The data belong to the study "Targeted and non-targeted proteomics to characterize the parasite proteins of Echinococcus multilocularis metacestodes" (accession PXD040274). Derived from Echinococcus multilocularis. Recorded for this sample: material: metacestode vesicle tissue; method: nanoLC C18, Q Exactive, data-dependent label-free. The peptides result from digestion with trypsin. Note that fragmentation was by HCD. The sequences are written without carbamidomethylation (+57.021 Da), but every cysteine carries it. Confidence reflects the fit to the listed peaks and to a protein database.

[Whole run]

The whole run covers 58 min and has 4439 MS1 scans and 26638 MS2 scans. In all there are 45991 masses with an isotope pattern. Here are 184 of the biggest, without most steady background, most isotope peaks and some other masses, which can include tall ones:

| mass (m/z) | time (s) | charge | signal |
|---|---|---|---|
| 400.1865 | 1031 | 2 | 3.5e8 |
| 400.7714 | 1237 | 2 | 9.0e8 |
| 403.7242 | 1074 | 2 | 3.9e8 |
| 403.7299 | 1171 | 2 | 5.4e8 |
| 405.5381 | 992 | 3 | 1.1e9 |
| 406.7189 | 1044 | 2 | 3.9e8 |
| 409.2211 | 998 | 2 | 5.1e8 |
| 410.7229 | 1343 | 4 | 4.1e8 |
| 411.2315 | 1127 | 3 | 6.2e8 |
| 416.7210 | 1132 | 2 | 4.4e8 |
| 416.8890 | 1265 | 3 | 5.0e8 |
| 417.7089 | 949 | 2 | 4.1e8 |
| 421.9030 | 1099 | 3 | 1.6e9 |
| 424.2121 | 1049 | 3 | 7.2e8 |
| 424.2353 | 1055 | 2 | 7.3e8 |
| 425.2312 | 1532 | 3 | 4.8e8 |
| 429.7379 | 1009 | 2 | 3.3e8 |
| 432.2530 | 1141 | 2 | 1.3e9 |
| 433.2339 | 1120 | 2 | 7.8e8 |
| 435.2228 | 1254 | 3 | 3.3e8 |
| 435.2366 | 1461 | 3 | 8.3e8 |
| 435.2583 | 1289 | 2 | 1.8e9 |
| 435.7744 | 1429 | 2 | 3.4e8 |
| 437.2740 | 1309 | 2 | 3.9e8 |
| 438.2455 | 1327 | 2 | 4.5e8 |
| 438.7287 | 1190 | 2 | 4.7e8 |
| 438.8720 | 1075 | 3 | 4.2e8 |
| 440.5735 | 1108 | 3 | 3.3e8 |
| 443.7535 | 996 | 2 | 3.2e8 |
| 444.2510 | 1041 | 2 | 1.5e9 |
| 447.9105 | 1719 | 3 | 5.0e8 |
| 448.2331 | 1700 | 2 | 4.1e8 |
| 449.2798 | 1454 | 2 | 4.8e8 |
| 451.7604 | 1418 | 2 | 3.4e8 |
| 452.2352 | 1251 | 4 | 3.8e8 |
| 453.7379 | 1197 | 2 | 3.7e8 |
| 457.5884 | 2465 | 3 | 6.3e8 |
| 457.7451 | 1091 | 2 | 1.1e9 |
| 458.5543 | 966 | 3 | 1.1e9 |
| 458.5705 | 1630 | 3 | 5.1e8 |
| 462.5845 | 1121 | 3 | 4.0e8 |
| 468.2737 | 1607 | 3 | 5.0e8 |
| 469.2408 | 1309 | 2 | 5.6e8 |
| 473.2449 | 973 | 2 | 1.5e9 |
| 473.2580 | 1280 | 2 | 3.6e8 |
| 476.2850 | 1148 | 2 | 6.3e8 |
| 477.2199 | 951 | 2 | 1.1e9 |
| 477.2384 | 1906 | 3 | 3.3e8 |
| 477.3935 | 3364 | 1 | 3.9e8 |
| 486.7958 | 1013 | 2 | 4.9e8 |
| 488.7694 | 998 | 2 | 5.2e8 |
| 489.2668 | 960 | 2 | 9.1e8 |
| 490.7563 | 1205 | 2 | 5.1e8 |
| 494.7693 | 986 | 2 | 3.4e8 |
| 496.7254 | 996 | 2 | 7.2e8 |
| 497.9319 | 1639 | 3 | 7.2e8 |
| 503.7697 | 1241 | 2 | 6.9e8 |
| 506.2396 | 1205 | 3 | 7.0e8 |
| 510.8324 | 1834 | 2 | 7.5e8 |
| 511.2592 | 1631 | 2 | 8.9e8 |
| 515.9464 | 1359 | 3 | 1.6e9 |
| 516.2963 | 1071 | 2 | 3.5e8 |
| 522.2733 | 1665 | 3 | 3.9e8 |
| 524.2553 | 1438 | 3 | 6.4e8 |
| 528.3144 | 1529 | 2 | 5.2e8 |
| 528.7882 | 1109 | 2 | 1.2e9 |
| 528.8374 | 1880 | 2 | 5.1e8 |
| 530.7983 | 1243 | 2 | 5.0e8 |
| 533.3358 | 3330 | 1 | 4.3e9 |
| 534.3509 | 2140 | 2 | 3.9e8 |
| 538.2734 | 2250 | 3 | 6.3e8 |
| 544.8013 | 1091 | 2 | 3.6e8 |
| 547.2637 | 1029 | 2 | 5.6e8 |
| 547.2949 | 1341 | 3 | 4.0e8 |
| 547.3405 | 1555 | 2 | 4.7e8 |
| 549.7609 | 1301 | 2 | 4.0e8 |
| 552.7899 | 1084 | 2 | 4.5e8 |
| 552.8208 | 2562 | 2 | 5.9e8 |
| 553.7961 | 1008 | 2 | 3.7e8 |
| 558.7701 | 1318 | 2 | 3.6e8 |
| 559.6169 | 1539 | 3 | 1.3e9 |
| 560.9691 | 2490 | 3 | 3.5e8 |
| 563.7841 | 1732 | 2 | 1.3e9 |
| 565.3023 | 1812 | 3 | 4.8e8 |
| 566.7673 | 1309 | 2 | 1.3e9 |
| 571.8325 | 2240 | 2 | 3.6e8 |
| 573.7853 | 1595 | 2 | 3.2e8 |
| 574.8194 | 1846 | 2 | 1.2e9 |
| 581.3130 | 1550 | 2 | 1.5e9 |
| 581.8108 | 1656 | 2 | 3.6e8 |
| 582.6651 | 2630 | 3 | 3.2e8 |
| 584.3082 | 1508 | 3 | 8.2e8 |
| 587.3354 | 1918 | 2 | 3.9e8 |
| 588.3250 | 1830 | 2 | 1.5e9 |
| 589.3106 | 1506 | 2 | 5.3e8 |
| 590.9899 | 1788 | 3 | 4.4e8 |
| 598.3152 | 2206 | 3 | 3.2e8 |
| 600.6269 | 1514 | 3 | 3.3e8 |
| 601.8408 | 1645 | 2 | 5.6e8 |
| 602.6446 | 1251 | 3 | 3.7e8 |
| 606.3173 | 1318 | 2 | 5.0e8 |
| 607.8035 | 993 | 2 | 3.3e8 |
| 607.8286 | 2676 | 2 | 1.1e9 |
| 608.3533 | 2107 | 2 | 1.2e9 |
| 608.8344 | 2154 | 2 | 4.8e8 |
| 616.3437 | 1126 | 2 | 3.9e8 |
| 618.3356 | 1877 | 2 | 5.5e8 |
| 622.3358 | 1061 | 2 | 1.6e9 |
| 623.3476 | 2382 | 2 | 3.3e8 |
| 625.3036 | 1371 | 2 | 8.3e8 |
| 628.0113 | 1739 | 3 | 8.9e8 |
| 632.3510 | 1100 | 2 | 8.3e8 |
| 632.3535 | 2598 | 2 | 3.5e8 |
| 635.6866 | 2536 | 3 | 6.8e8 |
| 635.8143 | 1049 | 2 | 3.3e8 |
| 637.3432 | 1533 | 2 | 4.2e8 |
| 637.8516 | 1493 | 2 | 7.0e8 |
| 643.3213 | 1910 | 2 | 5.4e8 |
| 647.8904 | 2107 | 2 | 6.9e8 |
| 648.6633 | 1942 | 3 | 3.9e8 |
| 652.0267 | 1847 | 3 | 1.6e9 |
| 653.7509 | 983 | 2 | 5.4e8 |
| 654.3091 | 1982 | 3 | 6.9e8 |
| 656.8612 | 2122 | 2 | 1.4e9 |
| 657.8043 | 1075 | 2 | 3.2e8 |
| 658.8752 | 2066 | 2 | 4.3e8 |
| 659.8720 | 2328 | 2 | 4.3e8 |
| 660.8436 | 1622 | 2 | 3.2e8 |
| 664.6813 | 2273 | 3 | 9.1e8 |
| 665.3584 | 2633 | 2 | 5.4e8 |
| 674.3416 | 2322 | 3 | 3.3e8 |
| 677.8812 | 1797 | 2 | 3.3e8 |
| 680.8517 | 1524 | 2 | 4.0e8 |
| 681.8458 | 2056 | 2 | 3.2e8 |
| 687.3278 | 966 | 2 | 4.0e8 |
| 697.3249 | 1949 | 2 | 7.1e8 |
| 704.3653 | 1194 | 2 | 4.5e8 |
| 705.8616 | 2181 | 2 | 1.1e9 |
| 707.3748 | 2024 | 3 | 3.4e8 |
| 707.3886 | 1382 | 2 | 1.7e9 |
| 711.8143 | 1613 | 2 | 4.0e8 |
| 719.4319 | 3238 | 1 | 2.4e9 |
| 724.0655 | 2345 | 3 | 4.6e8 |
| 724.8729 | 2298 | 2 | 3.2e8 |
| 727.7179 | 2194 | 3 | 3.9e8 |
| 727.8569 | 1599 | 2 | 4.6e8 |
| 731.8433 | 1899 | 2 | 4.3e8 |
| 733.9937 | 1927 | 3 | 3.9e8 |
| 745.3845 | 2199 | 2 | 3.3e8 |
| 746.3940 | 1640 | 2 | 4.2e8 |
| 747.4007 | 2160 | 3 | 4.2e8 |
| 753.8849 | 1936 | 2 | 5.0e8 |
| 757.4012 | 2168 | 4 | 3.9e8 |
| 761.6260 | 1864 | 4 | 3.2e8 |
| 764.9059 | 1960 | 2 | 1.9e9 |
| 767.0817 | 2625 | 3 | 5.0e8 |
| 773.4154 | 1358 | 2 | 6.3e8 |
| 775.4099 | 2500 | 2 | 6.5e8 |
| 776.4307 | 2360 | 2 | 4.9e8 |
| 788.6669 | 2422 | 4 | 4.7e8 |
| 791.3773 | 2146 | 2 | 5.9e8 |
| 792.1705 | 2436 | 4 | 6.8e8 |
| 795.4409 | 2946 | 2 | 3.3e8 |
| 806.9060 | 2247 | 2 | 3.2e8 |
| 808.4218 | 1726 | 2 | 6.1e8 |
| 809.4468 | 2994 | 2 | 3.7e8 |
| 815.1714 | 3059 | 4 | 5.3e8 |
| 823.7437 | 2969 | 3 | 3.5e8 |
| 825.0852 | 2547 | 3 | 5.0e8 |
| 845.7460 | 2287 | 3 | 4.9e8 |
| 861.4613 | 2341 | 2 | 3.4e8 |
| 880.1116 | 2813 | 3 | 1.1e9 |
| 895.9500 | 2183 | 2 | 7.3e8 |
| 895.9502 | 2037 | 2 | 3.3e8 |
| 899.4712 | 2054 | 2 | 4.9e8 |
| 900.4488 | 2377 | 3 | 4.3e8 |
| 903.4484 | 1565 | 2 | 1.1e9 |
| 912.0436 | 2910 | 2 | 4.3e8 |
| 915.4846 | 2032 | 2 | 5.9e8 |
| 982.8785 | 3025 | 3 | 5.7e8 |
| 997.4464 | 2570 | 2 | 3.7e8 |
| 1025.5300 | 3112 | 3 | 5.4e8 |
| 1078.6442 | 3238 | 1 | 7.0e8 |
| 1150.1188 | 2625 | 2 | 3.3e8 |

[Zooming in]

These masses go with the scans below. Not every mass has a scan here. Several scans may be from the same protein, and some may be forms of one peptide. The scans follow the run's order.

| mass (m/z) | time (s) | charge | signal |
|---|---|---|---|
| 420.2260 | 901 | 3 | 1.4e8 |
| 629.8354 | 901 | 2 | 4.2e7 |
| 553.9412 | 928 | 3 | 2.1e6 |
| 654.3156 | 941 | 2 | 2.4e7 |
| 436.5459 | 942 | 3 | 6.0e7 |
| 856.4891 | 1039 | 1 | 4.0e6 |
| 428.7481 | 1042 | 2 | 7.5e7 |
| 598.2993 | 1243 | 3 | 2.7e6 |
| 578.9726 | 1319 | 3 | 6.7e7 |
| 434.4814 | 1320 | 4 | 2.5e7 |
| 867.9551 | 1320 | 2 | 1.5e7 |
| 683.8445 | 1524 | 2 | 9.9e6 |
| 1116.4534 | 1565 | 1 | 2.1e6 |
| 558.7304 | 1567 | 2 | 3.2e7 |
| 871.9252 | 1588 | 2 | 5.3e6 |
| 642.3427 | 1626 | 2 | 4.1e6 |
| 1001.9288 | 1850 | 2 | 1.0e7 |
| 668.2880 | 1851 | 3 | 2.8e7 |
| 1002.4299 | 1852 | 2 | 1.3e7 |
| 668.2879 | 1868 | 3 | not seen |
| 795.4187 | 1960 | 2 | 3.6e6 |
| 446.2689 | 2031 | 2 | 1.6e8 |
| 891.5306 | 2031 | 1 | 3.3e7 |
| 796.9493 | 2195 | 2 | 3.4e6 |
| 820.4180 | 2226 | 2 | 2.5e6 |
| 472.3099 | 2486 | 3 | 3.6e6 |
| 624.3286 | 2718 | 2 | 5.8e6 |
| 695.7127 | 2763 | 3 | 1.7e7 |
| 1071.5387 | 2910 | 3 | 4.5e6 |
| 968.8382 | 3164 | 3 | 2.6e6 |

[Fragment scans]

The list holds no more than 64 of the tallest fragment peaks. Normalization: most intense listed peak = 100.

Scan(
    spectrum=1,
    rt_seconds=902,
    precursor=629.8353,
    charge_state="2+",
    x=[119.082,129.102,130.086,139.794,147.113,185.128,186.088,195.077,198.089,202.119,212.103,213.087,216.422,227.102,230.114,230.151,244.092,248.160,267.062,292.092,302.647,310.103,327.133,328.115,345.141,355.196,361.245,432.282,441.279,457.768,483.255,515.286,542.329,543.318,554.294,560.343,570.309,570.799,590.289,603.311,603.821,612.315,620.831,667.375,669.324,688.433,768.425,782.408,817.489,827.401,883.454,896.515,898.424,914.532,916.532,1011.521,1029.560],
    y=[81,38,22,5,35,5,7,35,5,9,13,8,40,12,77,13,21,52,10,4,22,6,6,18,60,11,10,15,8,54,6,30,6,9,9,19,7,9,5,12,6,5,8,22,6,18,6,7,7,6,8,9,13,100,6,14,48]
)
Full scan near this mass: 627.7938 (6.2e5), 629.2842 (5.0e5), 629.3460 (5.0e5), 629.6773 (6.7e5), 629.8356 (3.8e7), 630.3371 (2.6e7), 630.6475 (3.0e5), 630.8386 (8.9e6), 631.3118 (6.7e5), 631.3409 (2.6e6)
Annotated peaks:
* 147.113 = y1
* 248.160 = y2
* 361.245 = y3
* 432.282 = y4
* 560.343 = y5
* 688.433 = y6
* 817.489 = y7
* 914.532 = y8
* 457.768 = y8(2+)
* 1029.560 = y9
* 515.286 = y9(2+)
* 230.114 = b2
* 345.141 = b3
* 827.401 = b7
* 898.424 = b8
* 1011.521 = b9
* 129.102 = y1-H2O
* 130.086 = y1-NH3
* 230.151 = y2-H2O
* 542.329 = y5-H2O
* 543.318 = y5-NH3
* 896.515 = y8-H2O
* 570.309 = y10-H2O(2+)
* 570.799 = y10-NH3(2+)
* 212.103 = b2-H2O
* 213.087 = b2-NH3
* 327.133 = b3-H2O
* 328.115 = b3-NH3
* 202.119 = a2
* 620.831 = prec-H2O(2+)
* 185.128 = internal AL
* 227.102 = internal PE
* 244.092 = internal QD
* 355.196 = internal PEK
* 441.279 = internal KQAL
* 483.255 = internal PEKQ
* 554.294 = internal PEKQA
* 667.375 = internal PEKQAL
Sequence: TQDPEKQALTK
Reliability: 99%
Protein: 14-3-3 protein zeta:delta (EmuJ_001060100, A0A068YL65)

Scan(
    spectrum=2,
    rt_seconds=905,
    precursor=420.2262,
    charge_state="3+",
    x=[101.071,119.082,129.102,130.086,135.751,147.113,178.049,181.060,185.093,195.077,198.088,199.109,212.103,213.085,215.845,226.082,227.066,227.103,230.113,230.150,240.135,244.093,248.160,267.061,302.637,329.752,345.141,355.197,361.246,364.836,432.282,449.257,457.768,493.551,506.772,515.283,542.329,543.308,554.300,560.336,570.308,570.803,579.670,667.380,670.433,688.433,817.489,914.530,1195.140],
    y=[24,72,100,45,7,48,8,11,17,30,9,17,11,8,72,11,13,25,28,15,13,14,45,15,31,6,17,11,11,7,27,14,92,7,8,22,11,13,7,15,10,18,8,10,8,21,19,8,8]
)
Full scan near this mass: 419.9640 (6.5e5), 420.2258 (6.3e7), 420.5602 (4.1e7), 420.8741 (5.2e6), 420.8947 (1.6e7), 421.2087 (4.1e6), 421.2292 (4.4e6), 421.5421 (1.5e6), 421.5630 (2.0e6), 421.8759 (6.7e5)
The same neutral mass as scan 1, in a different charge state and at about the same time. The peaks in common include scan 1's y2, y3, y4, y5, y6, y8, y8(2+) and y9(2+).
Annotated peaks:
* 147.113 = y1
* 248.160 = y2
* 361.246 = y3
* 432.282 = y4
* 560.336 = y5
* 688.433 = y6
* 914.530 = y8
* 457.768 = y8(2+)
* 515.283 = y9(2+)
* 230.113 = b2
* 345.141 = b3
* 129.102 = y1-H2O
* 130.086 = y1-NH3
* 230.150 = y2-H2O
* 542.329 = y5-H2O
* 543.308 = y5-NH3
* 449.257 = y8-NH3(2+)
* 506.772 = y9-NH3(2+)
* 570.308 = y10-H2O(2+)
* 570.803 = y10-NH3(2+)
* 212.103 = b2-H2O
* 213.085 = b2-NH3
* 199.109 = internal PE-CO
* 227.103 = internal PE
* 244.093 = internal QD
* 355.197 = internal PEK
* 667.380 = internal PEKQAL
* 101.071 = imm(Q)
Sequence: TQDPEKQALTK
Reliability: 99%
Protein: 14-3-3 protein zeta:delta (EmuJ_001060100, A0A068YL65)

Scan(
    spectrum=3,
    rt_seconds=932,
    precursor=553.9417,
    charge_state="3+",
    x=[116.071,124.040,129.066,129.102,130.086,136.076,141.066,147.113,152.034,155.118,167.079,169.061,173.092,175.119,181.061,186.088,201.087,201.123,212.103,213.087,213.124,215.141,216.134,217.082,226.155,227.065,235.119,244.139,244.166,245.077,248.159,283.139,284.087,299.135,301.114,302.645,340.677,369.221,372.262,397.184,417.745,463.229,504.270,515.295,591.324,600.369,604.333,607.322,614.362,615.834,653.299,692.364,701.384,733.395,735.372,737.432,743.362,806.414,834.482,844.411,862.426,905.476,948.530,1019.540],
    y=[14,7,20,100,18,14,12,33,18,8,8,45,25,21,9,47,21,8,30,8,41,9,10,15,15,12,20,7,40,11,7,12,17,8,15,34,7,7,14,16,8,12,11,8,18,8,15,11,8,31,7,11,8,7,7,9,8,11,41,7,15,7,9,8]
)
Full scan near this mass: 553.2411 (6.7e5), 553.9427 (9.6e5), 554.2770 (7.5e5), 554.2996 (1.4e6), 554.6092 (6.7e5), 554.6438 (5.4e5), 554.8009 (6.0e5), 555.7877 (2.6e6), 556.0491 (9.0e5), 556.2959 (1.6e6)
Annotated peaks:
* 147.113 = y1
* 244.166 = y2
* 372.262 = y3
* 600.369 = y5
* 737.432 = y6
* 369.221 = y6(2+)
* 834.482 = y7
* 417.745 = y7(2+)
* 948.530 = y8
* 615.834 = y11(2+)
* 186.088 = b2
* 301.114 = b3
* 129.102 = y1-H2O
* 130.086 = y1-NH3
* 226.155 = y2-H2O
* 607.322 = y11-NH3(2+)
* 169.061 = b2-NH3
* 284.087 = b3-NH3
* 283.139 = internal PNA
* 397.184 = internal PNAN
* 463.229 = internal PHLD
* 591.324 = internal PHLDK
Sequence: GQDEPNANPHLDKPK
Reliability: 99%
Protein: Myoferlin (EmuJ_000825200, A0A068YBK7)

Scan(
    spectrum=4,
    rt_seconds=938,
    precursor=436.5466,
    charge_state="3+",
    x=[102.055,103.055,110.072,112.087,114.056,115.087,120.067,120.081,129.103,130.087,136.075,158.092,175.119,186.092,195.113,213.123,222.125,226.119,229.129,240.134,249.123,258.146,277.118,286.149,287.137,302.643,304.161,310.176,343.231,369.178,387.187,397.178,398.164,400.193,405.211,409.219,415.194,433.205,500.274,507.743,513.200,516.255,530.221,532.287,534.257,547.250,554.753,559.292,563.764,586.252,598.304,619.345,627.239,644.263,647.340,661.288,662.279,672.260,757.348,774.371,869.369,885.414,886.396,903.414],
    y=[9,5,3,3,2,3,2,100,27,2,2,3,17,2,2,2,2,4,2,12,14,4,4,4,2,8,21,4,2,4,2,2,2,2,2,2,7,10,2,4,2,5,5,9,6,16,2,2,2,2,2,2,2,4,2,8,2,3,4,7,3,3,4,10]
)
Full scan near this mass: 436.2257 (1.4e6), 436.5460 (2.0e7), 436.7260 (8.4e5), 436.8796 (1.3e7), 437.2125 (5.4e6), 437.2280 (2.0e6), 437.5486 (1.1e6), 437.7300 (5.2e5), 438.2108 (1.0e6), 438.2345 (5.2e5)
Annotated peaks:
* 175.119 = y1
* 304.161 = y2
* 433.205 = y3
* 547.250 = y4
* 661.288 = y5
* 774.371 = y6
* 903.414 = y7
* 516.255 = y8(2+)
* 277.118 = b2
* 405.211 = b3
* 534.257 = b4
* 647.340 = b5
* 158.092 = y1-NH3
* 286.149 = y2-H2O
* 287.137 = y2-NH3
* 415.194 = y3-H2O
* 530.221 = y4-NH3
* 644.263 = y5-NH3
* 757.348 = y6-NH3
* 885.414 = y7-H2O
* 886.396 = y7-NH3
* 507.743 = y8-NH3(2+)
* 249.123 = a2
* 619.345 = a5
* 240.134 = internal EK-H2O
* 258.146 = internal EK
* 369.178 = internal EKE-H2O
* 387.187 = internal EKE
* 500.274 = internal EKEL
* 102.055 = imm(E)
* 112.087 = imm(R-NH3)
* 120.081 = imm(F)
Sequence: FEKELNNEER
Reliability: 99%
Protein: 14-3-3 protein zeta:delta (EmuJ_001060100, A0A068YL65)

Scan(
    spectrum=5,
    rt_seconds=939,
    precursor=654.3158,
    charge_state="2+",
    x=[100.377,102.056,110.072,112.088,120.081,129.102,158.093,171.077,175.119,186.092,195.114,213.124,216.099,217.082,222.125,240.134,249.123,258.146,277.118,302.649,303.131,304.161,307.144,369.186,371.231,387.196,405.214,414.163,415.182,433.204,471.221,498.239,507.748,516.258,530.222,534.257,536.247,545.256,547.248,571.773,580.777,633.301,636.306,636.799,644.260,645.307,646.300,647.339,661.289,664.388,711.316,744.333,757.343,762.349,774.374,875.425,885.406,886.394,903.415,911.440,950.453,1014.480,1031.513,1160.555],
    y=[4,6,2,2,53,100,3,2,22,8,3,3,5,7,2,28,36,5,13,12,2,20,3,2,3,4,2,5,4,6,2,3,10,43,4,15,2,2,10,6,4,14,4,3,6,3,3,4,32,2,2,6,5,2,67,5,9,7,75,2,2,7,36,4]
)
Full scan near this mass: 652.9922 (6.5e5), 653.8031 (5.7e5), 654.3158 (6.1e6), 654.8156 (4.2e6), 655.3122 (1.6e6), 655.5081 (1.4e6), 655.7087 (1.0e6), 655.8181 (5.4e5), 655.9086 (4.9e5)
The same neutral mass as scan 4, in a different charge state and at about the same time. The peaks in common include that scan's y1, y2, y3, y4, y5, y6, y7 and y8(2+).
Annotated peaks:
* 175.119 = y1
* 304.161 = y2
* 433.204 = y3
* 547.248 = y4
* 661.289 = y5
* 774.374 = y6
* 903.415 = y7
* 1031.513 = y8
* 516.258 = y8(2+)
* 1160.555 = y9
* 580.777 = y9(2+)
* 277.118 = b2
* 405.214 = b3
* 534.257 = b4
* 647.339 = b5
* 875.425 = b7
* 158.093 = y1-NH3
* 530.222 = y4-NH3
* 644.260 = y5-NH3
* 757.343 = y6-NH3
* 885.406 = y7-H2O
* 886.394 = y7-NH3
* 1014.480 = y8-NH3
* 507.748 = y8-NH3(2+)
* 571.773 = y9-H2O(2+)
* 249.123 = a2
* 645.307 = prec-H2O(2+)
* 240.134 = internal EK-H2O
* 258.146 = internal EK
* 371.231 = internal KEL
* 471.221 = internal ELNN
* 102.056 = imm(E)
* 112.088 = imm(R-NH3)
* 120.081 = imm(F)
Sequence: FEKELNNEER
Reliability: 99%
Protein: 14-3-3 protein zeta:delta (EmuJ_001060100, A0A068YL65)

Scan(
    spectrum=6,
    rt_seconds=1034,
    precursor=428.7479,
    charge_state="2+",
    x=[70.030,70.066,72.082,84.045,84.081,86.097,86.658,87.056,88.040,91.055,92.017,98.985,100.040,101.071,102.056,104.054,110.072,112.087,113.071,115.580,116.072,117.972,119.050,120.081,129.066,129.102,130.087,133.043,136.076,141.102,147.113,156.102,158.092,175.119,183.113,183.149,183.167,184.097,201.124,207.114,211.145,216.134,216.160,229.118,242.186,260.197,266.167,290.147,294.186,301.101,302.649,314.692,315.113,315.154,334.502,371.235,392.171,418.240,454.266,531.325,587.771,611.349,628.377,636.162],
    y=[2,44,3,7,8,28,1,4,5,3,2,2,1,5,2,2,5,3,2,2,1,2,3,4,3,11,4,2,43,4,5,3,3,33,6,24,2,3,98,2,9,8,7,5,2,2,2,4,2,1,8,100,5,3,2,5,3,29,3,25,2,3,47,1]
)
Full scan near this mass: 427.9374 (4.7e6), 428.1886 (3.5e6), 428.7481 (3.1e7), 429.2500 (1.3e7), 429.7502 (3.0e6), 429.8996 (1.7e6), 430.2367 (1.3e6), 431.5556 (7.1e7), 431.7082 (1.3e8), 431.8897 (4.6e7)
Annotated peaks:
* 175.119 = y1
* 290.147 = y2
* 418.240 = y3
* 531.325 = y4
* 266.167 = y4(2+)
* 628.377 = y5
* 314.692 = y5(2+)
* 371.235 = y6(2+)
* 229.118 = b2
* 158.092 = y1-NH3
* 611.349 = y5-NH3
* 88.040 = a1
* 201.124 = a2
* 183.149 = internal LP-CO
* 211.145 = internal LP
* 242.186 = internal LK
* 454.266 = internal PLKD
* 70.066 = imm(P)
* 84.081 = imm(K-NH3)
* 86.097 = imm(L/I)
* 112.087 = imm(R-NH3)
Sequence: DLPLKDR
Reliability: 99%
Protein: 14-3-3 protein zeta:delta (EmuJ_001060100, A0A068YL65)

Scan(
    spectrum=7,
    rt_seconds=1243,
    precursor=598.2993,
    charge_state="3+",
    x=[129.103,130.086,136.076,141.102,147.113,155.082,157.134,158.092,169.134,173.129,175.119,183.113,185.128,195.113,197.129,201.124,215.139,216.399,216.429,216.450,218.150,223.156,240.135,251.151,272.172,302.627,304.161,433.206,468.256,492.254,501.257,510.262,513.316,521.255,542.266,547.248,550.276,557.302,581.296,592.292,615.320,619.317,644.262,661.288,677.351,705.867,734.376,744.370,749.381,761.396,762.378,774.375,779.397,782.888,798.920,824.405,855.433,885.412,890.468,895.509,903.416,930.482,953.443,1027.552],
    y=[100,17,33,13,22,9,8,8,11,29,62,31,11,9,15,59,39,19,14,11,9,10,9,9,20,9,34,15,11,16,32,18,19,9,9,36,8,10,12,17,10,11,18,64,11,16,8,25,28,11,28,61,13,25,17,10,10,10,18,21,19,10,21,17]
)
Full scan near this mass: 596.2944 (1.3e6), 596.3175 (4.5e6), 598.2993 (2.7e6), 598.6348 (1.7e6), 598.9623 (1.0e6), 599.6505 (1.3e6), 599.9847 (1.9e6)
Compared with scan 4, this peptide measures about 485.26 Da heavier. Shared peaks include that scan's y1, y2, y3, y4, y5, y6 and y7. Moved by the same mass: that scan's b2 to 762.378 (b6 here), b3 to 890.468 (b7 here).
Annotated peaks:
* 175.119 = y1
* 304.161 = y2
* 433.206 = y3
* 547.248 = y4
* 661.288 = y5
* 774.375 = y6
* 903.416 = y7
* 782.888 = y12(2+)
* 762.378 = b6
* 890.468 = b7
* 510.262 = b8(2+)
* 158.092 = y1-NH3
* 644.262 = y5-NH3
* 885.412 = y7-H2O
* 468.256 = b4-H2O
* 615.320 = b5-H2O
* 744.370 = b6-H2O
* 501.257 = b8-H2O(2+)
* 201.124 = a2
* 592.292 = prec-H2O(3+)
Sequence: EVTRFEKELNNEER
Reliability: 99%
Protein: 14-3-3 protein zeta:delta (EmuJ_001060100, A0A068YL65)

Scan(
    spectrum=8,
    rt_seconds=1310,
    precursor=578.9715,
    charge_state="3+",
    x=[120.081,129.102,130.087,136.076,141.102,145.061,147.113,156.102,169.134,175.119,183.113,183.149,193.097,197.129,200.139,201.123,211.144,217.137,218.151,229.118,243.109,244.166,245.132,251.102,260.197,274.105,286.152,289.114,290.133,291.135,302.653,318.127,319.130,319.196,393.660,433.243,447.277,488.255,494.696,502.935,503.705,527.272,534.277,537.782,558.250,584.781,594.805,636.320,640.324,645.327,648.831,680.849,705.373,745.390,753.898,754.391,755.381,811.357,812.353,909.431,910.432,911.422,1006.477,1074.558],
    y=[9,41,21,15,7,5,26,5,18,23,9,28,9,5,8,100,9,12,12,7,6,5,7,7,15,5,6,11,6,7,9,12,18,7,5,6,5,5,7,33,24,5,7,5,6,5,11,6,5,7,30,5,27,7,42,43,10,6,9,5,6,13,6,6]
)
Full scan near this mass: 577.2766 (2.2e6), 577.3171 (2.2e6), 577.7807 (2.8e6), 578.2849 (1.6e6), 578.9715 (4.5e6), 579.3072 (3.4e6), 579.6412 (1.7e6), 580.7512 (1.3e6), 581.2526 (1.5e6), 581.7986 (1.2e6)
Relative to scan 6, the neutral mass is about 878.41 Da heavier. Shared peaks include that scan's b2. Shifted by that mass, divided by the ion's charge: scan 6's y4(2+) to 705.373 (y12(2+) here), y5(2+) to 753.898 (y13(2+) here).
Annotated peaks:
* 147.113 = y1
* 218.151 = y2
* 319.196 = y3
* 433.243 = y4
* 527.272 = y9(2+)
* 584.781 = y10(2+)
* 648.831 = y11(2+)
* 705.373 = y12(2+)
* 753.898 = y13(2+)
* 502.935 = y13(3+)
* 229.118 = b2
* 129.102 = y1-H2O
* 130.087 = y1-NH3
* 200.139 = y2-H2O
* 640.324 = y11-NH3(2+)
* 745.390 = y13-NH3(2+)
* 201.123 = a2
* 136.076 = imm(Y)
Sequence: DLPLKDRDSYVNTAK
Reliability: 99%
Protein: 14-3-3 protein zeta:delta (EmuJ_001060100, A0A068YL65)

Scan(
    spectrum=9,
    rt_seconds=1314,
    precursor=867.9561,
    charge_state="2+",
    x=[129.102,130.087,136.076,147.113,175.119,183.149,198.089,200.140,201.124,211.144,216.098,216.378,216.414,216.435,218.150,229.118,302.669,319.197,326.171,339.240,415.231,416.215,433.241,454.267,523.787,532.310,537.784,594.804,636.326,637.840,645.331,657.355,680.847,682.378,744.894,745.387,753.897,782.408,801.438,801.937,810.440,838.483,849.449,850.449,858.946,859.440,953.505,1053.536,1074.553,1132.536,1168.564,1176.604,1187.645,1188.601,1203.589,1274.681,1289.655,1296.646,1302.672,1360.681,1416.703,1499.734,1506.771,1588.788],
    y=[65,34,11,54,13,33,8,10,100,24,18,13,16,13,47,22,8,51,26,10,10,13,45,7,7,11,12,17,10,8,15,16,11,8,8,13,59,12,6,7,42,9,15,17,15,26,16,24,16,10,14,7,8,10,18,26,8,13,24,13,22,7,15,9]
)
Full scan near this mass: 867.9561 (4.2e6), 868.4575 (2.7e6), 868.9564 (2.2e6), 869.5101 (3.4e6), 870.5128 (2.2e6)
The same neutral mass as scan 8, in a different charge state and at about the same time. Shared peaks include that scan's b2, y1, y2, y3, y4 and y13(2+).
Annotated peaks:
* 147.113 = y1
* 218.150 = y2
* 319.197 = y3
* 433.241 = y4
* 532.310 = y5
* 782.408 = y7
* 1053.536 = y9
* 1168.564 = y10
* 1296.646 = y11
* 1506.771 = y13
* 753.897 = y13(2+)
* 810.440 = y14(2+)
* 229.118 = b2
* 326.171 = b3
* 682.378 = b6
* 838.483 = b7
* 953.505 = b8
* 1203.589 = b10
* 1302.672 = b11
* 1416.703 = b12
* 1588.788 = b14
* 129.102 = y1-H2O
* 130.087 = y1-NH3
* 200.140 = y2-H2O
* 415.231 = y4-H2O
* 416.215 = y4-NH3
* 744.894 = y13-H2O(2+)
* 745.387 = y13-NH3(2+)
* 801.438 = y14-H2O(2+)
* 801.937 = y14-NH3(2+)
* 1499.734 = b13-H2O
* 201.124 = a2
* 1274.681 = a11
* 858.946 = prec-H2O(2+)
* 859.440 = prec-NH3(2+)
* 183.149 = internal LP-CO
* 198.089 = internal NT-H2O
* 211.144 = internal LP
* 216.098 = internal NT
* 339.240 = internal PLK
* 454.267 = internal PLKD
* 136.076 = imm(Y)
Sequence: DLPLKDRDSYVNTAK
Reliability: 99%
Protein: 14-3-3 protein zeta:delta (EmuJ_001060100, A0A068YL65)

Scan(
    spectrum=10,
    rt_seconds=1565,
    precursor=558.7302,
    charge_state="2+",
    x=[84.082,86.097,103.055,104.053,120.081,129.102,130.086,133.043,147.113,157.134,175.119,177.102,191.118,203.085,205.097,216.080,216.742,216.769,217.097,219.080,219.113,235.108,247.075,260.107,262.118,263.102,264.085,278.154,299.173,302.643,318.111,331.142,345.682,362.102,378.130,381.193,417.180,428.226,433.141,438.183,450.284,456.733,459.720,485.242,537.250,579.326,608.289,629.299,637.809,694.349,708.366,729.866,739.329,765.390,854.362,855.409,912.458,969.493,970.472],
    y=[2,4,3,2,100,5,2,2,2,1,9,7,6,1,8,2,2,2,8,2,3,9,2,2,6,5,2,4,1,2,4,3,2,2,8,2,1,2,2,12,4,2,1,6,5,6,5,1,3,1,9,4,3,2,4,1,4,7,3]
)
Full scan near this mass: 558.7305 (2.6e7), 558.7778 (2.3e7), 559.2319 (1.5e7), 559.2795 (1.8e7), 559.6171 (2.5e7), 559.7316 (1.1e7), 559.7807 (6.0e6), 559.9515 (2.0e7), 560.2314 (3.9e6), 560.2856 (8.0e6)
Annotated peaks:
* 147.113 = y1
* 278.154 = y2
* 438.183 = y3
* 537.250 = y4
* 608.289 = y5
* 739.329 = y6
* 854.362 = y7
* 263.102 = b2
* 378.130 = b3
* 129.102 = y1-H2O
* 130.086 = y1-NH3
* 235.108 = a2
* 203.085 = internal MA
* 219.080 = internal DM-CO
* 247.075 = internal DM
* 260.107 = internal VC
* 318.111 = internal DMA
* 331.142 = internal AVC
* 362.102 = internal DDM
* 417.180 = internal DMAV
* 433.141 = internal DDMA
* 84.082 = imm(K-NH3)
* 104.053 = imm(M)
* 120.081 = imm(F)
* 133.043 = imm(C(cam))
Sequence: FDDMAVCMK
Reliability: 99%
Protein: 14-3-3 protein zeta:delta (EmuJ_001060100, A0A068YL65)

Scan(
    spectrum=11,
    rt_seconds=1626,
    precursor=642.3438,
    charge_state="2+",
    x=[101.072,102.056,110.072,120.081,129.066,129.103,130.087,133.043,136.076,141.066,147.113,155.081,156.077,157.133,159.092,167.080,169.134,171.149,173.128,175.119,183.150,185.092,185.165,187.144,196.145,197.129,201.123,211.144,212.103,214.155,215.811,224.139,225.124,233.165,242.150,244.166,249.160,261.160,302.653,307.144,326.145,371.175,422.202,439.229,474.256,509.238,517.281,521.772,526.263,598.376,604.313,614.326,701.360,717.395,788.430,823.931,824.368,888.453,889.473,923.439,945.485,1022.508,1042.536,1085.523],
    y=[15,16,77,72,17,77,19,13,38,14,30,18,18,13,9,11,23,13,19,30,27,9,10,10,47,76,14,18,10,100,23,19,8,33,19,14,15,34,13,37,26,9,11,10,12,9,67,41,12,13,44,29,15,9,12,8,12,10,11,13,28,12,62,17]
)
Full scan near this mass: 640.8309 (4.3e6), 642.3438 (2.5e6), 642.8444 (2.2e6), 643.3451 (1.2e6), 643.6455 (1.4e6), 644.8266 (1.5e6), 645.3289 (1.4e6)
Annotated peaks:
* 147.113 = y1
* 307.144 = y2
* 517.281 = y4
* 604.313 = y5
* 717.395 = y6
* 888.453 = y8
* 945.485 = y9
* 1042.536 = y10
* 521.772 = y10(2+)
* 242.150 = b2
* 129.103 = y1-H2O
* 130.087 = y1-NH3
* 224.139 = b2-H2O
* 225.124 = b2-NH3
* 101.072 = a1
* 214.155 = a2
* 212.103 = internal PGG
* 326.145 = internal PGGN
* 371.175 = internal PLC
* 439.229 = internal PGGNI
* 526.263 = internal PGGNIS
* 133.043 = imm(C(cam))
Sequence: QLPGGNISPLCK
Reliability: 99%
Protein: Myoferlin (EmuJ_000825200, A0A068YBK7)

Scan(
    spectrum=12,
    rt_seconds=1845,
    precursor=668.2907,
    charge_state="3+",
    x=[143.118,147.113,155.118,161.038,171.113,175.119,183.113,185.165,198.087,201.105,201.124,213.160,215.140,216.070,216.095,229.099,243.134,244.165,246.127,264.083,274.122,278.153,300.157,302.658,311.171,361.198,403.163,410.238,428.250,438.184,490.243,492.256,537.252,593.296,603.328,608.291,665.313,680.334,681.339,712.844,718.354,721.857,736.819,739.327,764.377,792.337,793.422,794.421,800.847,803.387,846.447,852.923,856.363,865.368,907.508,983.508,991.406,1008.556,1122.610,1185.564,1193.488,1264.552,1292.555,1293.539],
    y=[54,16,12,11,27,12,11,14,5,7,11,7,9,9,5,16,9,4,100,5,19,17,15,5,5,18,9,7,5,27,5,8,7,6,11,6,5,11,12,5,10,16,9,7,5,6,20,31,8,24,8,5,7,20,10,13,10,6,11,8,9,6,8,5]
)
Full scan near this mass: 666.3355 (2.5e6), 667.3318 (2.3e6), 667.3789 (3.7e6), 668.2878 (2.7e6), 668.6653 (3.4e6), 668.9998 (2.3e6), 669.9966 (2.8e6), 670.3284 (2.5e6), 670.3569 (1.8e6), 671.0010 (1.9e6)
Against scan 10, the neutral mass is about 886.40 Da heavier. Recurring here: scan 10's y1, y2, y3, y4, y5 and y6.
Annotated peaks:
* 147.113 = y1
* 278.153 = y2
* 438.184 = y3
* 537.252 = y4
* 608.291 = y5
* 739.327 = y6
* 736.819 = y12(2+)
* 800.847 = y13(2+)
* 865.368 = y14(2+)
* 274.122 = b2
* 403.163 = b3
* 792.337 = y13-NH3(2+)
* 856.363 = y14-H2O(2+)
* 246.127 = a2
Sequence: CLEQAERFDDMAVCMK
Reliability: 99%
Protein: 14-3-3 protein zeta:delta (EmuJ_001060100, A0A068YL65)

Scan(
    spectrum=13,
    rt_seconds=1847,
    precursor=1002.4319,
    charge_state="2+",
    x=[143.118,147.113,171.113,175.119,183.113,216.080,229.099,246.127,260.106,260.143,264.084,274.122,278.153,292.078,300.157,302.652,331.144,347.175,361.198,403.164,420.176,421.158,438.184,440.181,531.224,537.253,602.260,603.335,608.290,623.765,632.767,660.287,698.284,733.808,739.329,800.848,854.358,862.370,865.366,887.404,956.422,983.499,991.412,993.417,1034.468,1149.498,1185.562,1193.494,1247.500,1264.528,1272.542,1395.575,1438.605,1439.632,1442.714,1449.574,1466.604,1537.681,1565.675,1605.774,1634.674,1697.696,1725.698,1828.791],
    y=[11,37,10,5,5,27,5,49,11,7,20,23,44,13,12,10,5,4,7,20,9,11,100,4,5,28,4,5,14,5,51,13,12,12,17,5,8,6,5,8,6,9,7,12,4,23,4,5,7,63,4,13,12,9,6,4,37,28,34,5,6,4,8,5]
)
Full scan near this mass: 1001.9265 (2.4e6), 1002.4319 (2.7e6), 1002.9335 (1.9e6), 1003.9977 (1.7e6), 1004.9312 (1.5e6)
Annotated peaks:
* 147.113 = y1
* 278.153 = y2
* 438.184 = y3
* 537.253 = y4
* 608.290 = y5
* 739.329 = y6
* 854.358 = y7
* 1272.542 = y10
* 800.848 = y13(2+)
* 865.366 = y14(2+)
* 274.122 = b2
* 403.164 = b3
* 531.224 = b4
* 602.260 = b5
* 887.404 = b7
* 1034.468 = b8
* 1149.498 = b9
* 1264.528 = b10
* 632.767 = b10(2+)
* 1395.575 = b11
* 698.284 = b11(2+)
* 1466.604 = b12
* 733.808 = b12(2+)
* 1565.675 = b13
* 1725.698 = b14
* 260.143 = y2-H2O
* 420.176 = y3-H2O
* 421.158 = y3-NH3
* 1247.500 = b10-NH3
* 623.765 = b10-H2O(2+)
* 1449.574 = b12-NH3
* 246.127 = a2
* 1438.605 = a12
* 1537.681 = a13
* 993.417 = prec-NH3(2+)
* 143.118 = internal AV-CO
* 171.113 = internal AV
* 260.106 = internal VC
* 264.084 = internal CM-CO
* 292.078 = internal CM
* 331.144 = internal AVC
Sequence: CLEQAERFDDMAVCMK via the M+1 peak
Reliability: 99%
Protein: 14-3-3 protein zeta:delta (EmuJ_001060100, A0A068YL65)

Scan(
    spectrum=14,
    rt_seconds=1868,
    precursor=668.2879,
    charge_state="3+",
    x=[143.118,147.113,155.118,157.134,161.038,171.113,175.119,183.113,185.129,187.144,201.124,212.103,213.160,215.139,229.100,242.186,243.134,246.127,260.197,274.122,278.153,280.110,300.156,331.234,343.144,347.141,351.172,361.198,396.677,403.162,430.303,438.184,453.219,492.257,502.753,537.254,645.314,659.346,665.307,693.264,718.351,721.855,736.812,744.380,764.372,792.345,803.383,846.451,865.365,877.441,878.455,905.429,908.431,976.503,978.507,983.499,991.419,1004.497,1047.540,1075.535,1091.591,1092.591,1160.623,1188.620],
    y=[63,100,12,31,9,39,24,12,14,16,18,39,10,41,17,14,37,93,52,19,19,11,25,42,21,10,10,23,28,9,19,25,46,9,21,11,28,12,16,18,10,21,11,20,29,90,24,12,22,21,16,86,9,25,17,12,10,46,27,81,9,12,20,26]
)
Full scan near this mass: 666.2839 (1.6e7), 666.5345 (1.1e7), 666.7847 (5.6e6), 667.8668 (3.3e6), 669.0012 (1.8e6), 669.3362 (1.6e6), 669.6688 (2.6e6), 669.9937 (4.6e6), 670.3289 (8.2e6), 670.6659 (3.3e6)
The same precursor as scan 12 and at about the same time. Recurring here: scan 12's b2, b3, y1, y2, y3, y4, y12(2+) and y14(2+).
Annotated peaks:
* 147.113 = y1
* 278.153 = y2
* 438.184 = y3
* 537.254 = y4
* 736.812 = y12(2+)
* 865.365 = y14(2+)
* 274.122 = b2
* 403.162 = b3
* 792.345 = y13-NH3(2+)
* 246.127 = a2
Sequence: CLEQAERFDDMAVCMK
Reliability: 90%
Protein: 14-3-3 protein zeta:delta (EmuJ_001060100, A0A068YL65)

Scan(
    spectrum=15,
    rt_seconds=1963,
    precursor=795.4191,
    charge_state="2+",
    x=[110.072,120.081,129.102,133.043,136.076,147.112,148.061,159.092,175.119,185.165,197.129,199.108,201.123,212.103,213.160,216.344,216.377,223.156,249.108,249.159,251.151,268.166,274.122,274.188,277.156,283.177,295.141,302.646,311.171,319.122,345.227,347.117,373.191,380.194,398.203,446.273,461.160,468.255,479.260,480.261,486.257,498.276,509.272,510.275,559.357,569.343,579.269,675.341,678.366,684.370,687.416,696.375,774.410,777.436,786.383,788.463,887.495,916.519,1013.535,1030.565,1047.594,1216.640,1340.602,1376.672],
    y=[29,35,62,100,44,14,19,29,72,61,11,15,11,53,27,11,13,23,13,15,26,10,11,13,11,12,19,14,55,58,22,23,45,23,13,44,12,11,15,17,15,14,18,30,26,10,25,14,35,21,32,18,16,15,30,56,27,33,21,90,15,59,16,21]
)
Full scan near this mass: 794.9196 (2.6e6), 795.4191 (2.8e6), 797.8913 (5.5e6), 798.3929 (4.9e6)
Annotated peaks:
* 175.119 = y1
* 274.188 = y2
* 345.227 = y3
* 446.273 = y4
* 559.357 = y5
* 687.416 = y6
* 788.463 = y7
* 916.519 = y8
* 1030.565 = y9
* 1216.640 = y10
* 1376.672 = y11
* 213.160 = b2
* 373.191 = b3
* 1013.535 = y9-NH3
* 185.165 = a2
* 461.160 = internal CWN
* 133.043 = imm(C(cam))
* 159.092 = imm(W)
Sequence: VLCWNQTQITAVR via the M+1 peak
Reliability: 99%
Protein: Myoferlin (EmuJ_000825200, A0A068YBK7)

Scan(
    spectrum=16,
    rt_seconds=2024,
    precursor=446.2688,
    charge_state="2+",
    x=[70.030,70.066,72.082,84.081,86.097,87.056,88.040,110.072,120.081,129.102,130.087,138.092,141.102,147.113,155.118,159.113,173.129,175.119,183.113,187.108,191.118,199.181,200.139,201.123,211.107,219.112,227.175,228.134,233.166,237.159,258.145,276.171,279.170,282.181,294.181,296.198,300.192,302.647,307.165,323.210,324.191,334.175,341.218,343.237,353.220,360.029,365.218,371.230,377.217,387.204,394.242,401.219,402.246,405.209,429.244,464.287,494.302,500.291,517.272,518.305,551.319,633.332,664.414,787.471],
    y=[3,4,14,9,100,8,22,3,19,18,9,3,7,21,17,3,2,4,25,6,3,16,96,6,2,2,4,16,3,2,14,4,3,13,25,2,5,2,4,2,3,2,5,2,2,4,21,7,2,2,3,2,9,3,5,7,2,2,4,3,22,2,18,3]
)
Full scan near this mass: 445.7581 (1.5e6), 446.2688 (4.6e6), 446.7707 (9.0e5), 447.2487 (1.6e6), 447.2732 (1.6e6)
Annotated peaks:
* 147.113 = y1
* 294.181 = y2
* 365.218 = y3
* 464.287 = y4
* 551.319 = y5
* 228.134 = b2
* 341.218 = b3
* 129.102 = y1-H2O
* 130.087 = y1-NH3
* 276.171 = y2-H2O
* 211.107 = b2-NH3
* 323.210 = b3-H2O
* 324.191 = b3-NH3
* 87.056 = a1
* 200.139 = a2
* 159.113 = internal SV-CO
* 173.129 = internal LS-CO
* 183.113 = internal LS-H2O
* 187.108 = internal SV
* 191.118 = internal AF-CO
* 199.181 = internal LL-CO
* 201.123 = internal LS
* 219.112 = internal AF
* 227.175 = internal LL
* 258.145 = internal SVA
* 282.181 = internal LSV-H2O
* 300.192 = internal LSV
* 371.230 = internal LSVA
* 72.082 = imm(V)
* 84.081 = imm(K-NH3)
* 86.097 = imm(L/I)
* 120.081 = imm(F)
Sequence: NLLSVAFK
Reliability: 99%
Protein: 14-3-3 protein zeta:delta (EmuJ_001060100, A0A068YL65)

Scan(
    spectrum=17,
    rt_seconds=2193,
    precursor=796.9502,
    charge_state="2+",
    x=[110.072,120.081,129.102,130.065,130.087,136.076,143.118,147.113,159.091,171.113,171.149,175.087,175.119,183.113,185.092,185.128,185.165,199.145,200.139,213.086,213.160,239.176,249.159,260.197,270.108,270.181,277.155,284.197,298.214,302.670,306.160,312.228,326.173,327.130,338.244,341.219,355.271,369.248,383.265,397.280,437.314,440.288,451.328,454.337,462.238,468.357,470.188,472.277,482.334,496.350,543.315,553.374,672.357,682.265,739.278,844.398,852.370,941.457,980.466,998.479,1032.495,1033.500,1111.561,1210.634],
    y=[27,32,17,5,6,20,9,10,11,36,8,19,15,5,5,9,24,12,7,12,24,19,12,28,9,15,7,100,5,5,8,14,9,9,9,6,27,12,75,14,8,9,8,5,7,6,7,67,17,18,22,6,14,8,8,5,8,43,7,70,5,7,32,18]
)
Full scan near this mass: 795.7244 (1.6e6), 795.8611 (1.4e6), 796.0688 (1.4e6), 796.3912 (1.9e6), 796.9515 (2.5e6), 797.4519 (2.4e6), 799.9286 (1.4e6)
Annotated peaks:
* 147.113 = y1
* 260.197 = y2
* 472.277 = y4
* 543.315 = y5
* 672.357 = y6
* 844.398 = y8
* 941.457 = y9
* 998.479 = y10
* 1111.561 = y11
* 1210.634 = y12
* 171.113 = b2
* 284.197 = b3
* 383.265 = b4
* 482.334 = b5
* 129.102 = y1-H2O
* 130.087 = y1-NH3
* 980.466 = y10-H2O
* 143.118 = a2
* 355.271 = a4
* 454.337 = a5
* 171.149 = internal VV-CO
* 185.092 = internal PD-CO
* 185.128 = internal AL
* 185.165 = internal LV-CO
* 199.145 = internal VV
* 213.086 = internal PD
* 213.160 = internal LV
* 270.108 = internal PGD
* 270.181 = internal VLG
* 312.228 = internal LVV
* 326.173 = internal PDL
* 327.130 = internal GPGD
* 369.248 = internal VVLG
* 470.188 = internal PGDEA
Sequence: VALVVLGPGDEAPDLK
Reliability: 99%
Protein: Myoferlin (EmuJ_000825200, A0A068YBK7)

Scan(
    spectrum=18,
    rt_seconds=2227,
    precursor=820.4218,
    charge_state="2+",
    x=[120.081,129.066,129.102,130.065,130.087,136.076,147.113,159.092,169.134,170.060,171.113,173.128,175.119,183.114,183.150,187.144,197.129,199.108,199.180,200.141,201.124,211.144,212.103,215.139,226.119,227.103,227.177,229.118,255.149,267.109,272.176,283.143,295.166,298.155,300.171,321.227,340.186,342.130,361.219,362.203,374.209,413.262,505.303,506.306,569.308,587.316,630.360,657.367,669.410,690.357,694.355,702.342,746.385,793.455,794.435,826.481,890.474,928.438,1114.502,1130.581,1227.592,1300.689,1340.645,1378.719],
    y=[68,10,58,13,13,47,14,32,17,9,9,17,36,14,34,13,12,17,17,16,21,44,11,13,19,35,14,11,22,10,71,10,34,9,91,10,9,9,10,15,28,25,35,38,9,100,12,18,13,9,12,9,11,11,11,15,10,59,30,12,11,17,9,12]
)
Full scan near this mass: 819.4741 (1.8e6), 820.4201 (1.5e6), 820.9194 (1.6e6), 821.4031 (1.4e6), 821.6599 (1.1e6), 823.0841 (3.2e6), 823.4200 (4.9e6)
Annotated peaks:
* 147.113 = y1
* 362.203 = y4
* 587.316 = y6
* 702.342 = y7
* 928.438 = y9
* 1114.502 = y11
* 1227.592 = y12
* 300.171 = b2
* 129.102 = y1-H2O
* 130.087 = y1-NH3
* 569.308 = y6-H2O
* 272.176 = a2
* 342.130 = internal PED
* 159.092 = imm(W)
Sequence: WLLLGEPEDPQAGSK
Reliability: 99%
Protein: Myoferlin (EmuJ_000825200, A0A068YBK7)

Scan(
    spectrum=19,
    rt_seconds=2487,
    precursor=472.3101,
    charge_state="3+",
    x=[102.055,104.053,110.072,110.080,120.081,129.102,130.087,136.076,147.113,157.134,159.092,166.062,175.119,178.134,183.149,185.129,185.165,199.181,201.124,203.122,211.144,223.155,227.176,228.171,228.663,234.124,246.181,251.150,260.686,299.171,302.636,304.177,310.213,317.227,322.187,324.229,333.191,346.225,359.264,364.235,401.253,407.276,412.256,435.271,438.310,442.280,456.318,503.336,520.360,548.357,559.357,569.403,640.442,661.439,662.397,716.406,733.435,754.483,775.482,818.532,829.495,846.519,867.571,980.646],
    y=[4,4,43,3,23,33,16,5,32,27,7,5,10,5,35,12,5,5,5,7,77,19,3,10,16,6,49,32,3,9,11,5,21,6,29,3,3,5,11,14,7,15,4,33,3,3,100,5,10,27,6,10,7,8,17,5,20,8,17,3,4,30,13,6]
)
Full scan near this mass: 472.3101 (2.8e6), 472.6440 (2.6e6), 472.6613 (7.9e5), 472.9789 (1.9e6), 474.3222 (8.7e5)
Annotated peaks:
* 147.113 = y1
* 246.181 = y2
* 359.264 = y3
* 456.318 = y4
* 228.663 = y4(2+)
* 569.403 = y5
* 640.442 = y6
* 754.483 = y7
* 867.571 = y8
* 980.646 = y9
* 559.357 = y10(2+)
* 185.129 = b2
* 435.271 = b4
* 548.357 = b5
* 661.439 = b6
* 775.482 = b7
* 846.519 = b8
* 129.102 = y1-H2O
* 130.087 = y1-NH3
* 228.171 = y2-H2O
* 438.310 = y4-H2O
* 829.495 = b8-NH3
* 157.134 = a2
* 407.276 = a4
* 520.360 = a5
* 183.149 = internal LP-CO
* 199.181 = internal IL-CO
* 211.144 = internal LP
* 223.155 = internal LH-CO
* 227.176 = internal IL
* 251.150 = internal LH
* 299.171 = internal LNA
* 310.213 = internal PLV
* 322.187 = internal ALH
* 324.229 = internal LPL
* 364.235 = internal LHI
* 412.256 = internal ILNA
* 110.072 = imm(H)
Sequence: LALHILNALPLVK
Reliability: 99%
Protein: Myoferlin (EmuJ_000825200, A0A068YBK7)

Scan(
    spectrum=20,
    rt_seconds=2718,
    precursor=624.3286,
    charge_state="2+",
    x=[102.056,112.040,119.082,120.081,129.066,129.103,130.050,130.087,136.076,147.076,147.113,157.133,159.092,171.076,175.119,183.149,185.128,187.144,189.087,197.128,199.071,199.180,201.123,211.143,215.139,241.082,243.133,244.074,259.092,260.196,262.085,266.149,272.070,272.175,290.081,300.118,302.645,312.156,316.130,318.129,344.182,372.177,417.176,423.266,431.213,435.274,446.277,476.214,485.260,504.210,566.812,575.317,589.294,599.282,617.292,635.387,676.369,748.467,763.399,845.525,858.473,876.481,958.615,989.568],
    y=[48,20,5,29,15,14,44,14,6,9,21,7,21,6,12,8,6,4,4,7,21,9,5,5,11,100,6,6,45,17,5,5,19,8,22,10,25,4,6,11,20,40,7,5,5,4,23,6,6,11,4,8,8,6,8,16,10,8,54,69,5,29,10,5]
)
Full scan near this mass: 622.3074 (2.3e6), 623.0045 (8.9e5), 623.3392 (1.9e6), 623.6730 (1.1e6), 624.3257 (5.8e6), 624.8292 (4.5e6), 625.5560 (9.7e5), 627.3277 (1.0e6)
Annotated peaks:
* 147.113 = y1
* 260.196 = y2
* 446.277 = y3
* 575.317 = y4
* 676.369 = y5
* 763.399 = y6
* 876.481 = y7
* 989.568 = y8
* 130.050 = b1
* 259.092 = b2
* 372.177 = b3
* 485.260 = b4
* 129.103 = y1-H2O
* 130.087 = y1-NH3
* 858.473 = y7-H2O
* 241.082 = b2-H2O
* 102.056 = a1
* 344.182 = a3
* 171.076 = internal ST-H2O
* 189.087 = internal ST
* 201.123 = internal LS
* 215.139 = internal EL-CO
* 243.133 = internal EL
* 300.118 = internal STE-H2O
* 316.130 = internal EW
* 318.129 = internal STE
* 417.176 = internal TEW
* 431.213 = internal LSTE
* 504.210 = internal STEW
* 159.092 = imm(W)
Sequence: [Acetyl]-SELLSTEWLK
Reliability: 99%
Protein: 14-3-3 protein zeta:delta (EmuJ_001060100, A0A068YL65)

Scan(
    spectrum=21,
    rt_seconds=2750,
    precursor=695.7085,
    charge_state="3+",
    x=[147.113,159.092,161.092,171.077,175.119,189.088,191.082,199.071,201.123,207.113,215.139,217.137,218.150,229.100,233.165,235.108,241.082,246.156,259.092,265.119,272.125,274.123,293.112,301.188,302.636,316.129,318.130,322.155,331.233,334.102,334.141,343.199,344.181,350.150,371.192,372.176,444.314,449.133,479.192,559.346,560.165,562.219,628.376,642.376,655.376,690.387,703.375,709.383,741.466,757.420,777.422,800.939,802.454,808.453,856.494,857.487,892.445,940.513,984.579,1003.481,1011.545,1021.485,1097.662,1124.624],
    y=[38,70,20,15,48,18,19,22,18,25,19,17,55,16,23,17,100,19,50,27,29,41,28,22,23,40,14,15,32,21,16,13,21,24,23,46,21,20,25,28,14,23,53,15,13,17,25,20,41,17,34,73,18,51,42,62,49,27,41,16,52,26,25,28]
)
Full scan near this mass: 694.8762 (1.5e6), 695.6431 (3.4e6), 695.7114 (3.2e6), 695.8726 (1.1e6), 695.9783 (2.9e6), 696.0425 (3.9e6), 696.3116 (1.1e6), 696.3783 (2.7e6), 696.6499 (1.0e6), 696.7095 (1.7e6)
Relative to scan 20, the neutral mass is about 837.46 Da heavier. Recurring here: that scan's b2 and b3. Shifted by that mass: that scan's y1 to 984.579 (y8 here), y2 to 1097.662 (y9 here).
Annotated peaks:
* 175.119 = y1
* 628.376 = y5
* 741.466 = y6
* 856.494 = y7
* 984.579 = y8
* 1097.662 = y9
* 642.376 = y10(2+)
* 757.420 = y12(2+)
* 800.939 = y13(2+)
* 857.487 = y14(2+)
* 259.092 = b2
* 372.176 = b3
* 241.082 = b2-H2O
* 344.181 = a3
* 318.130 = internal STE
* 159.092 = imm(W)
Sequence: [Acetyl]-SELLSTEWLKDLPLKDR
Reliability: 90%
Protein: 14-3-3 protein zeta:delta (EmuJ_001060100, A0A068YL65)

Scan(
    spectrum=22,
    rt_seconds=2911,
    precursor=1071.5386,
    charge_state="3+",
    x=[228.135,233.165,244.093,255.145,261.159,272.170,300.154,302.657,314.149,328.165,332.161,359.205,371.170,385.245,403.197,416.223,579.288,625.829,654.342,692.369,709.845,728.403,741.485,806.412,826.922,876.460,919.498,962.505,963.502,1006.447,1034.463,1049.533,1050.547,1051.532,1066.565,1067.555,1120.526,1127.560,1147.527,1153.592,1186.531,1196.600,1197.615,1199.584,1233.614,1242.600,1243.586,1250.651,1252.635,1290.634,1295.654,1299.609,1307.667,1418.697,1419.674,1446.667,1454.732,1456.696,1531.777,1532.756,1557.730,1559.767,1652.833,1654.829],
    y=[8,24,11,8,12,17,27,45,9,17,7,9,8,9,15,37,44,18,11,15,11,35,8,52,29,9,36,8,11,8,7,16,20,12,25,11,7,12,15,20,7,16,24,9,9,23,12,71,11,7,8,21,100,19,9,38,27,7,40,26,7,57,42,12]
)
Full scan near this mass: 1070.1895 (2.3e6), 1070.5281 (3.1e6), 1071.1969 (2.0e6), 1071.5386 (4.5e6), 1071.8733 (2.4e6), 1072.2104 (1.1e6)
Annotated peaks:
* 272.170 = y2
* 359.205 = y3
* 416.223 = y4
* 579.288 = y5
* 692.369 = y6
* 806.412 = y7
* 919.498 = y8
* 1066.565 = y9
* 1153.592 = y10
* 1250.651 = y11
* 625.829 = y11(2+)
* 1307.667 = y12
* 654.342 = y12(2+)
* 1454.732 = y13
* 1652.833 = y15
* 826.922 = y15(2+)
* 300.154 = b3
* 1127.560 = b11
* 1242.600 = b12
* 1299.609 = b13
* 1446.667 = b14
* 1559.767 = b15
* 255.145 = y2-NH3
* 1049.533 = y9-NH3
* 1233.614 = y11-NH3
* 1290.634 = y12-NH3
* 1120.526 = y21-NH3(2+)
* 1418.697 = b27-NH3(2+)
* 1531.777 = a15
* 228.135 = internal IN
* 233.165 = internal FL-CO
* 261.159 = internal FL
* 314.149 = internal PSF-H2O
* 332.161 = internal PSF
* 385.245 = internal ISAL
* 403.197 = internal PTFG
Sequence: IADISALRDGDDGFLPTFGPSFINLYGSPR via the M+1 peak
Reliability: 99%
Protein: Myoferlin (EmuJ_000825200, A0A068YBK7)

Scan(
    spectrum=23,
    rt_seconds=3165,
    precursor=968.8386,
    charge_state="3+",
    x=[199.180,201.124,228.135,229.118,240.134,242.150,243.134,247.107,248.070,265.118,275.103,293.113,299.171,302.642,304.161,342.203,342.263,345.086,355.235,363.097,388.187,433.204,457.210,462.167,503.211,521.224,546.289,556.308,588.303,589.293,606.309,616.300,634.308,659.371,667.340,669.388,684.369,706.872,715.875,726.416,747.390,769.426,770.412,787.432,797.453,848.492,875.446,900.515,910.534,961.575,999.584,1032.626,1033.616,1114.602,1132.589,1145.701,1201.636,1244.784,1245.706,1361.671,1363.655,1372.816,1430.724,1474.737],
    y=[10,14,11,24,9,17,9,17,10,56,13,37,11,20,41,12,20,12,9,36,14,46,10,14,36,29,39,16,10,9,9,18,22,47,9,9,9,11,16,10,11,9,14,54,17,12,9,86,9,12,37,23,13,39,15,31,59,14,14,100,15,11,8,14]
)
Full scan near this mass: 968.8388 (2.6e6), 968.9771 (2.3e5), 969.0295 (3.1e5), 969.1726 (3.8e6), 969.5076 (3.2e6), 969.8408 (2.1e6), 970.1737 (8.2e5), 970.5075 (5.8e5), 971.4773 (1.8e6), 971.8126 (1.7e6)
Annotated peaks:
* 304.161 = y2
* 433.204 = y3
* 546.289 = y4
* 659.371 = y5
* 787.432 = y6
* 900.515 = y7
* 999.584 = y8
* 1114.602 = y9
* 1201.636 = y10
* 1361.671 = y11
* 1474.737 = y12
* 293.113 = b2
* 521.224 = b4
* 634.308 = b5
* 747.390 = b6
* 875.446 = b7
* 1132.589 = b9
* 715.875 = b12(2+)
* 769.426 = y6-H2O
* 770.412 = y6-NH3
* 275.103 = b2-H2O
* 388.187 = b3-H2O
* 503.211 = b4-H2O
* 616.300 = b5-H2O
* 706.872 = b12-H2O(2+)
* 265.118 = a2
* 606.309 = a5
* 201.124 = internal LD-CO
* 228.135 = internal LN
* 229.118 = internal LD
* 242.150 = internal LQ
* 243.134 = internal EL
* 248.070 = internal CS
* 299.171 = internal LNA
* 342.203 = internal LDI
* 345.086 = internal CSD-H2O
* 355.235 = internal ILQ
* 363.097 = internal CSD
* 462.167 = internal CSDV
Sequence: EYLDILQKELNAICSDVLQLIEER
Reliability: 99%
Protein: 14-3-3 protein zeta:delta (EmuJ_001060100, A0A068YL65)

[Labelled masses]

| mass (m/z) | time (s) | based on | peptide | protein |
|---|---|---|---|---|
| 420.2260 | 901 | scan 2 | TQDPEKQALTK | 14-3-3 protein zeta:delta (A0A068YL65) |
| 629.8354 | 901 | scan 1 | TQDPEKQALTK | 14-3-3 protein zeta:delta (A0A068YL65) |
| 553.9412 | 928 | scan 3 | GQDEPNANPHLDKPK | Myoferlin (A0A068YBK7) |
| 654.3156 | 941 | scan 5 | FEKELNNEER | 14-3-3 protein zeta:delta (A0A068YL65) |
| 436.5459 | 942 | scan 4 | FEKELNNEER | 14-3-3 protein zeta:delta (A0A068YL65) |
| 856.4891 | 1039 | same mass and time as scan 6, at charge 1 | DLPLKDR | 14-3-3 protein zeta:delta (A0A068YL65) |
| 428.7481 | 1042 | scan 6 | DLPLKDR | 14-3-3 protein zeta:delta (A0A068YL65) |
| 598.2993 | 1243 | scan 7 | EVTRFEKELNNEER | 14-3-3 protein zeta:delta (A0A068YL65) |
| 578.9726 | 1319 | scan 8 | DLPLKDRDSYVNTAK | 14-3-3 protein zeta:delta (A0A068YL65) |
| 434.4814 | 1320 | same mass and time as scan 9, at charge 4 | DLPLKDRDSYVNTAK | 14-3-3 protein zeta:delta (A0A068YL65) |
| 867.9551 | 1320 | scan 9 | DLPLKDRDSYVNTAK | 14-3-3 protein zeta:delta (A0A068YL65) |
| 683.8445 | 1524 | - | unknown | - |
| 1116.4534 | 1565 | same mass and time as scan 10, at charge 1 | FDDMAVCMK | 14-3-3 protein zeta:delta (A0A068YL65) |
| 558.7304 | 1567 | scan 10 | FDDMAVCMK | 14-3-3 protein zeta:delta (A0A068YL65) |
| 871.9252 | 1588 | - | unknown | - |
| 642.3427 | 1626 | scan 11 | QLPGGNISPLCK | Myoferlin (A0A068YBK7) |
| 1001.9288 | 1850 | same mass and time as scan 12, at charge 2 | CLEQAERFDDMAVCMK | 14-3-3 protein zeta:delta (A0A068YL65) |
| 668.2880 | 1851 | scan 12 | CLEQAERFDDMAVCMK | 14-3-3 protein zeta:delta (A0A068YL65) |
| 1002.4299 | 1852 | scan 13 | CLEQAERFDDMAVCMK via the M+1 peak | 14-3-3 protein zeta:delta (A0A068YL65) |
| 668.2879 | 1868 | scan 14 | CLEQAERFDDMAVCMK | 14-3-3 protein zeta:delta (A0A068YL65) |
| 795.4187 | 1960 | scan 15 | VLCWNQTQITAVR via the M+1 peak | Myoferlin (A0A068YBK7) |
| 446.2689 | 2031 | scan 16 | NLLSVAFK | 14-3-3 protein zeta:delta (A0A068YL65) |
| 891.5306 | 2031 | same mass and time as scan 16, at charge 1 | NLLSVAFK | 14-3-3 protein zeta:delta (A0A068YL65) |
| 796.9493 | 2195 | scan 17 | VALVVLGPGDEAPDLK | Myoferlin (A0A068YBK7) |
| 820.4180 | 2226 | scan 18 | WLLLGEPEDPQAGSK | Myoferlin (A0A068YBK7) |
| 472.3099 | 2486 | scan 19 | LALHILNALPLVK | Myoferlin (A0A068YBK7) |
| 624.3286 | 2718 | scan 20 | [Acetyl]-SELLSTEWLK | 14-3-3 protein zeta:delta (A0A068YL65) |
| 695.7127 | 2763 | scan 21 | [Acetyl]-SELLSTEWLKDLPLKDR | 14-3-3 protein zeta:delta (A0A068YL65) |
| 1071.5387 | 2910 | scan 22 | IADISALRDGDDGFLPTFGPSFINLYGSPR via the M+1 peak | Myoferlin (A0A068YBK7) |
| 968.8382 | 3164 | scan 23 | EYLDILQKELNAICSDVLQLIEER | 14-3-3 protein zeta:delta (A0A068YL65) |

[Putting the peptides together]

- Scans 1, 2, 4, 5, 6, 7, 8, 9, 10, 12, 13, 14, 16, 20, 21 and 23: 11 peptides of 14-3-3 protein zeta:delta (EmuJ_001060100, A0A068YL65). These scans cover residues 2-64 and 84-118 of its 256 residues.
- Scans 3, 11, 15, 17, 18, 19 and 22: 7 peptides of Myoferlin (EmuJ_000825200, A0A068YBK7). These scans cover residues 199-223, 289-303, 308-323, 451-480, 1711-1723 and 1965-1979 of its 2038 residues.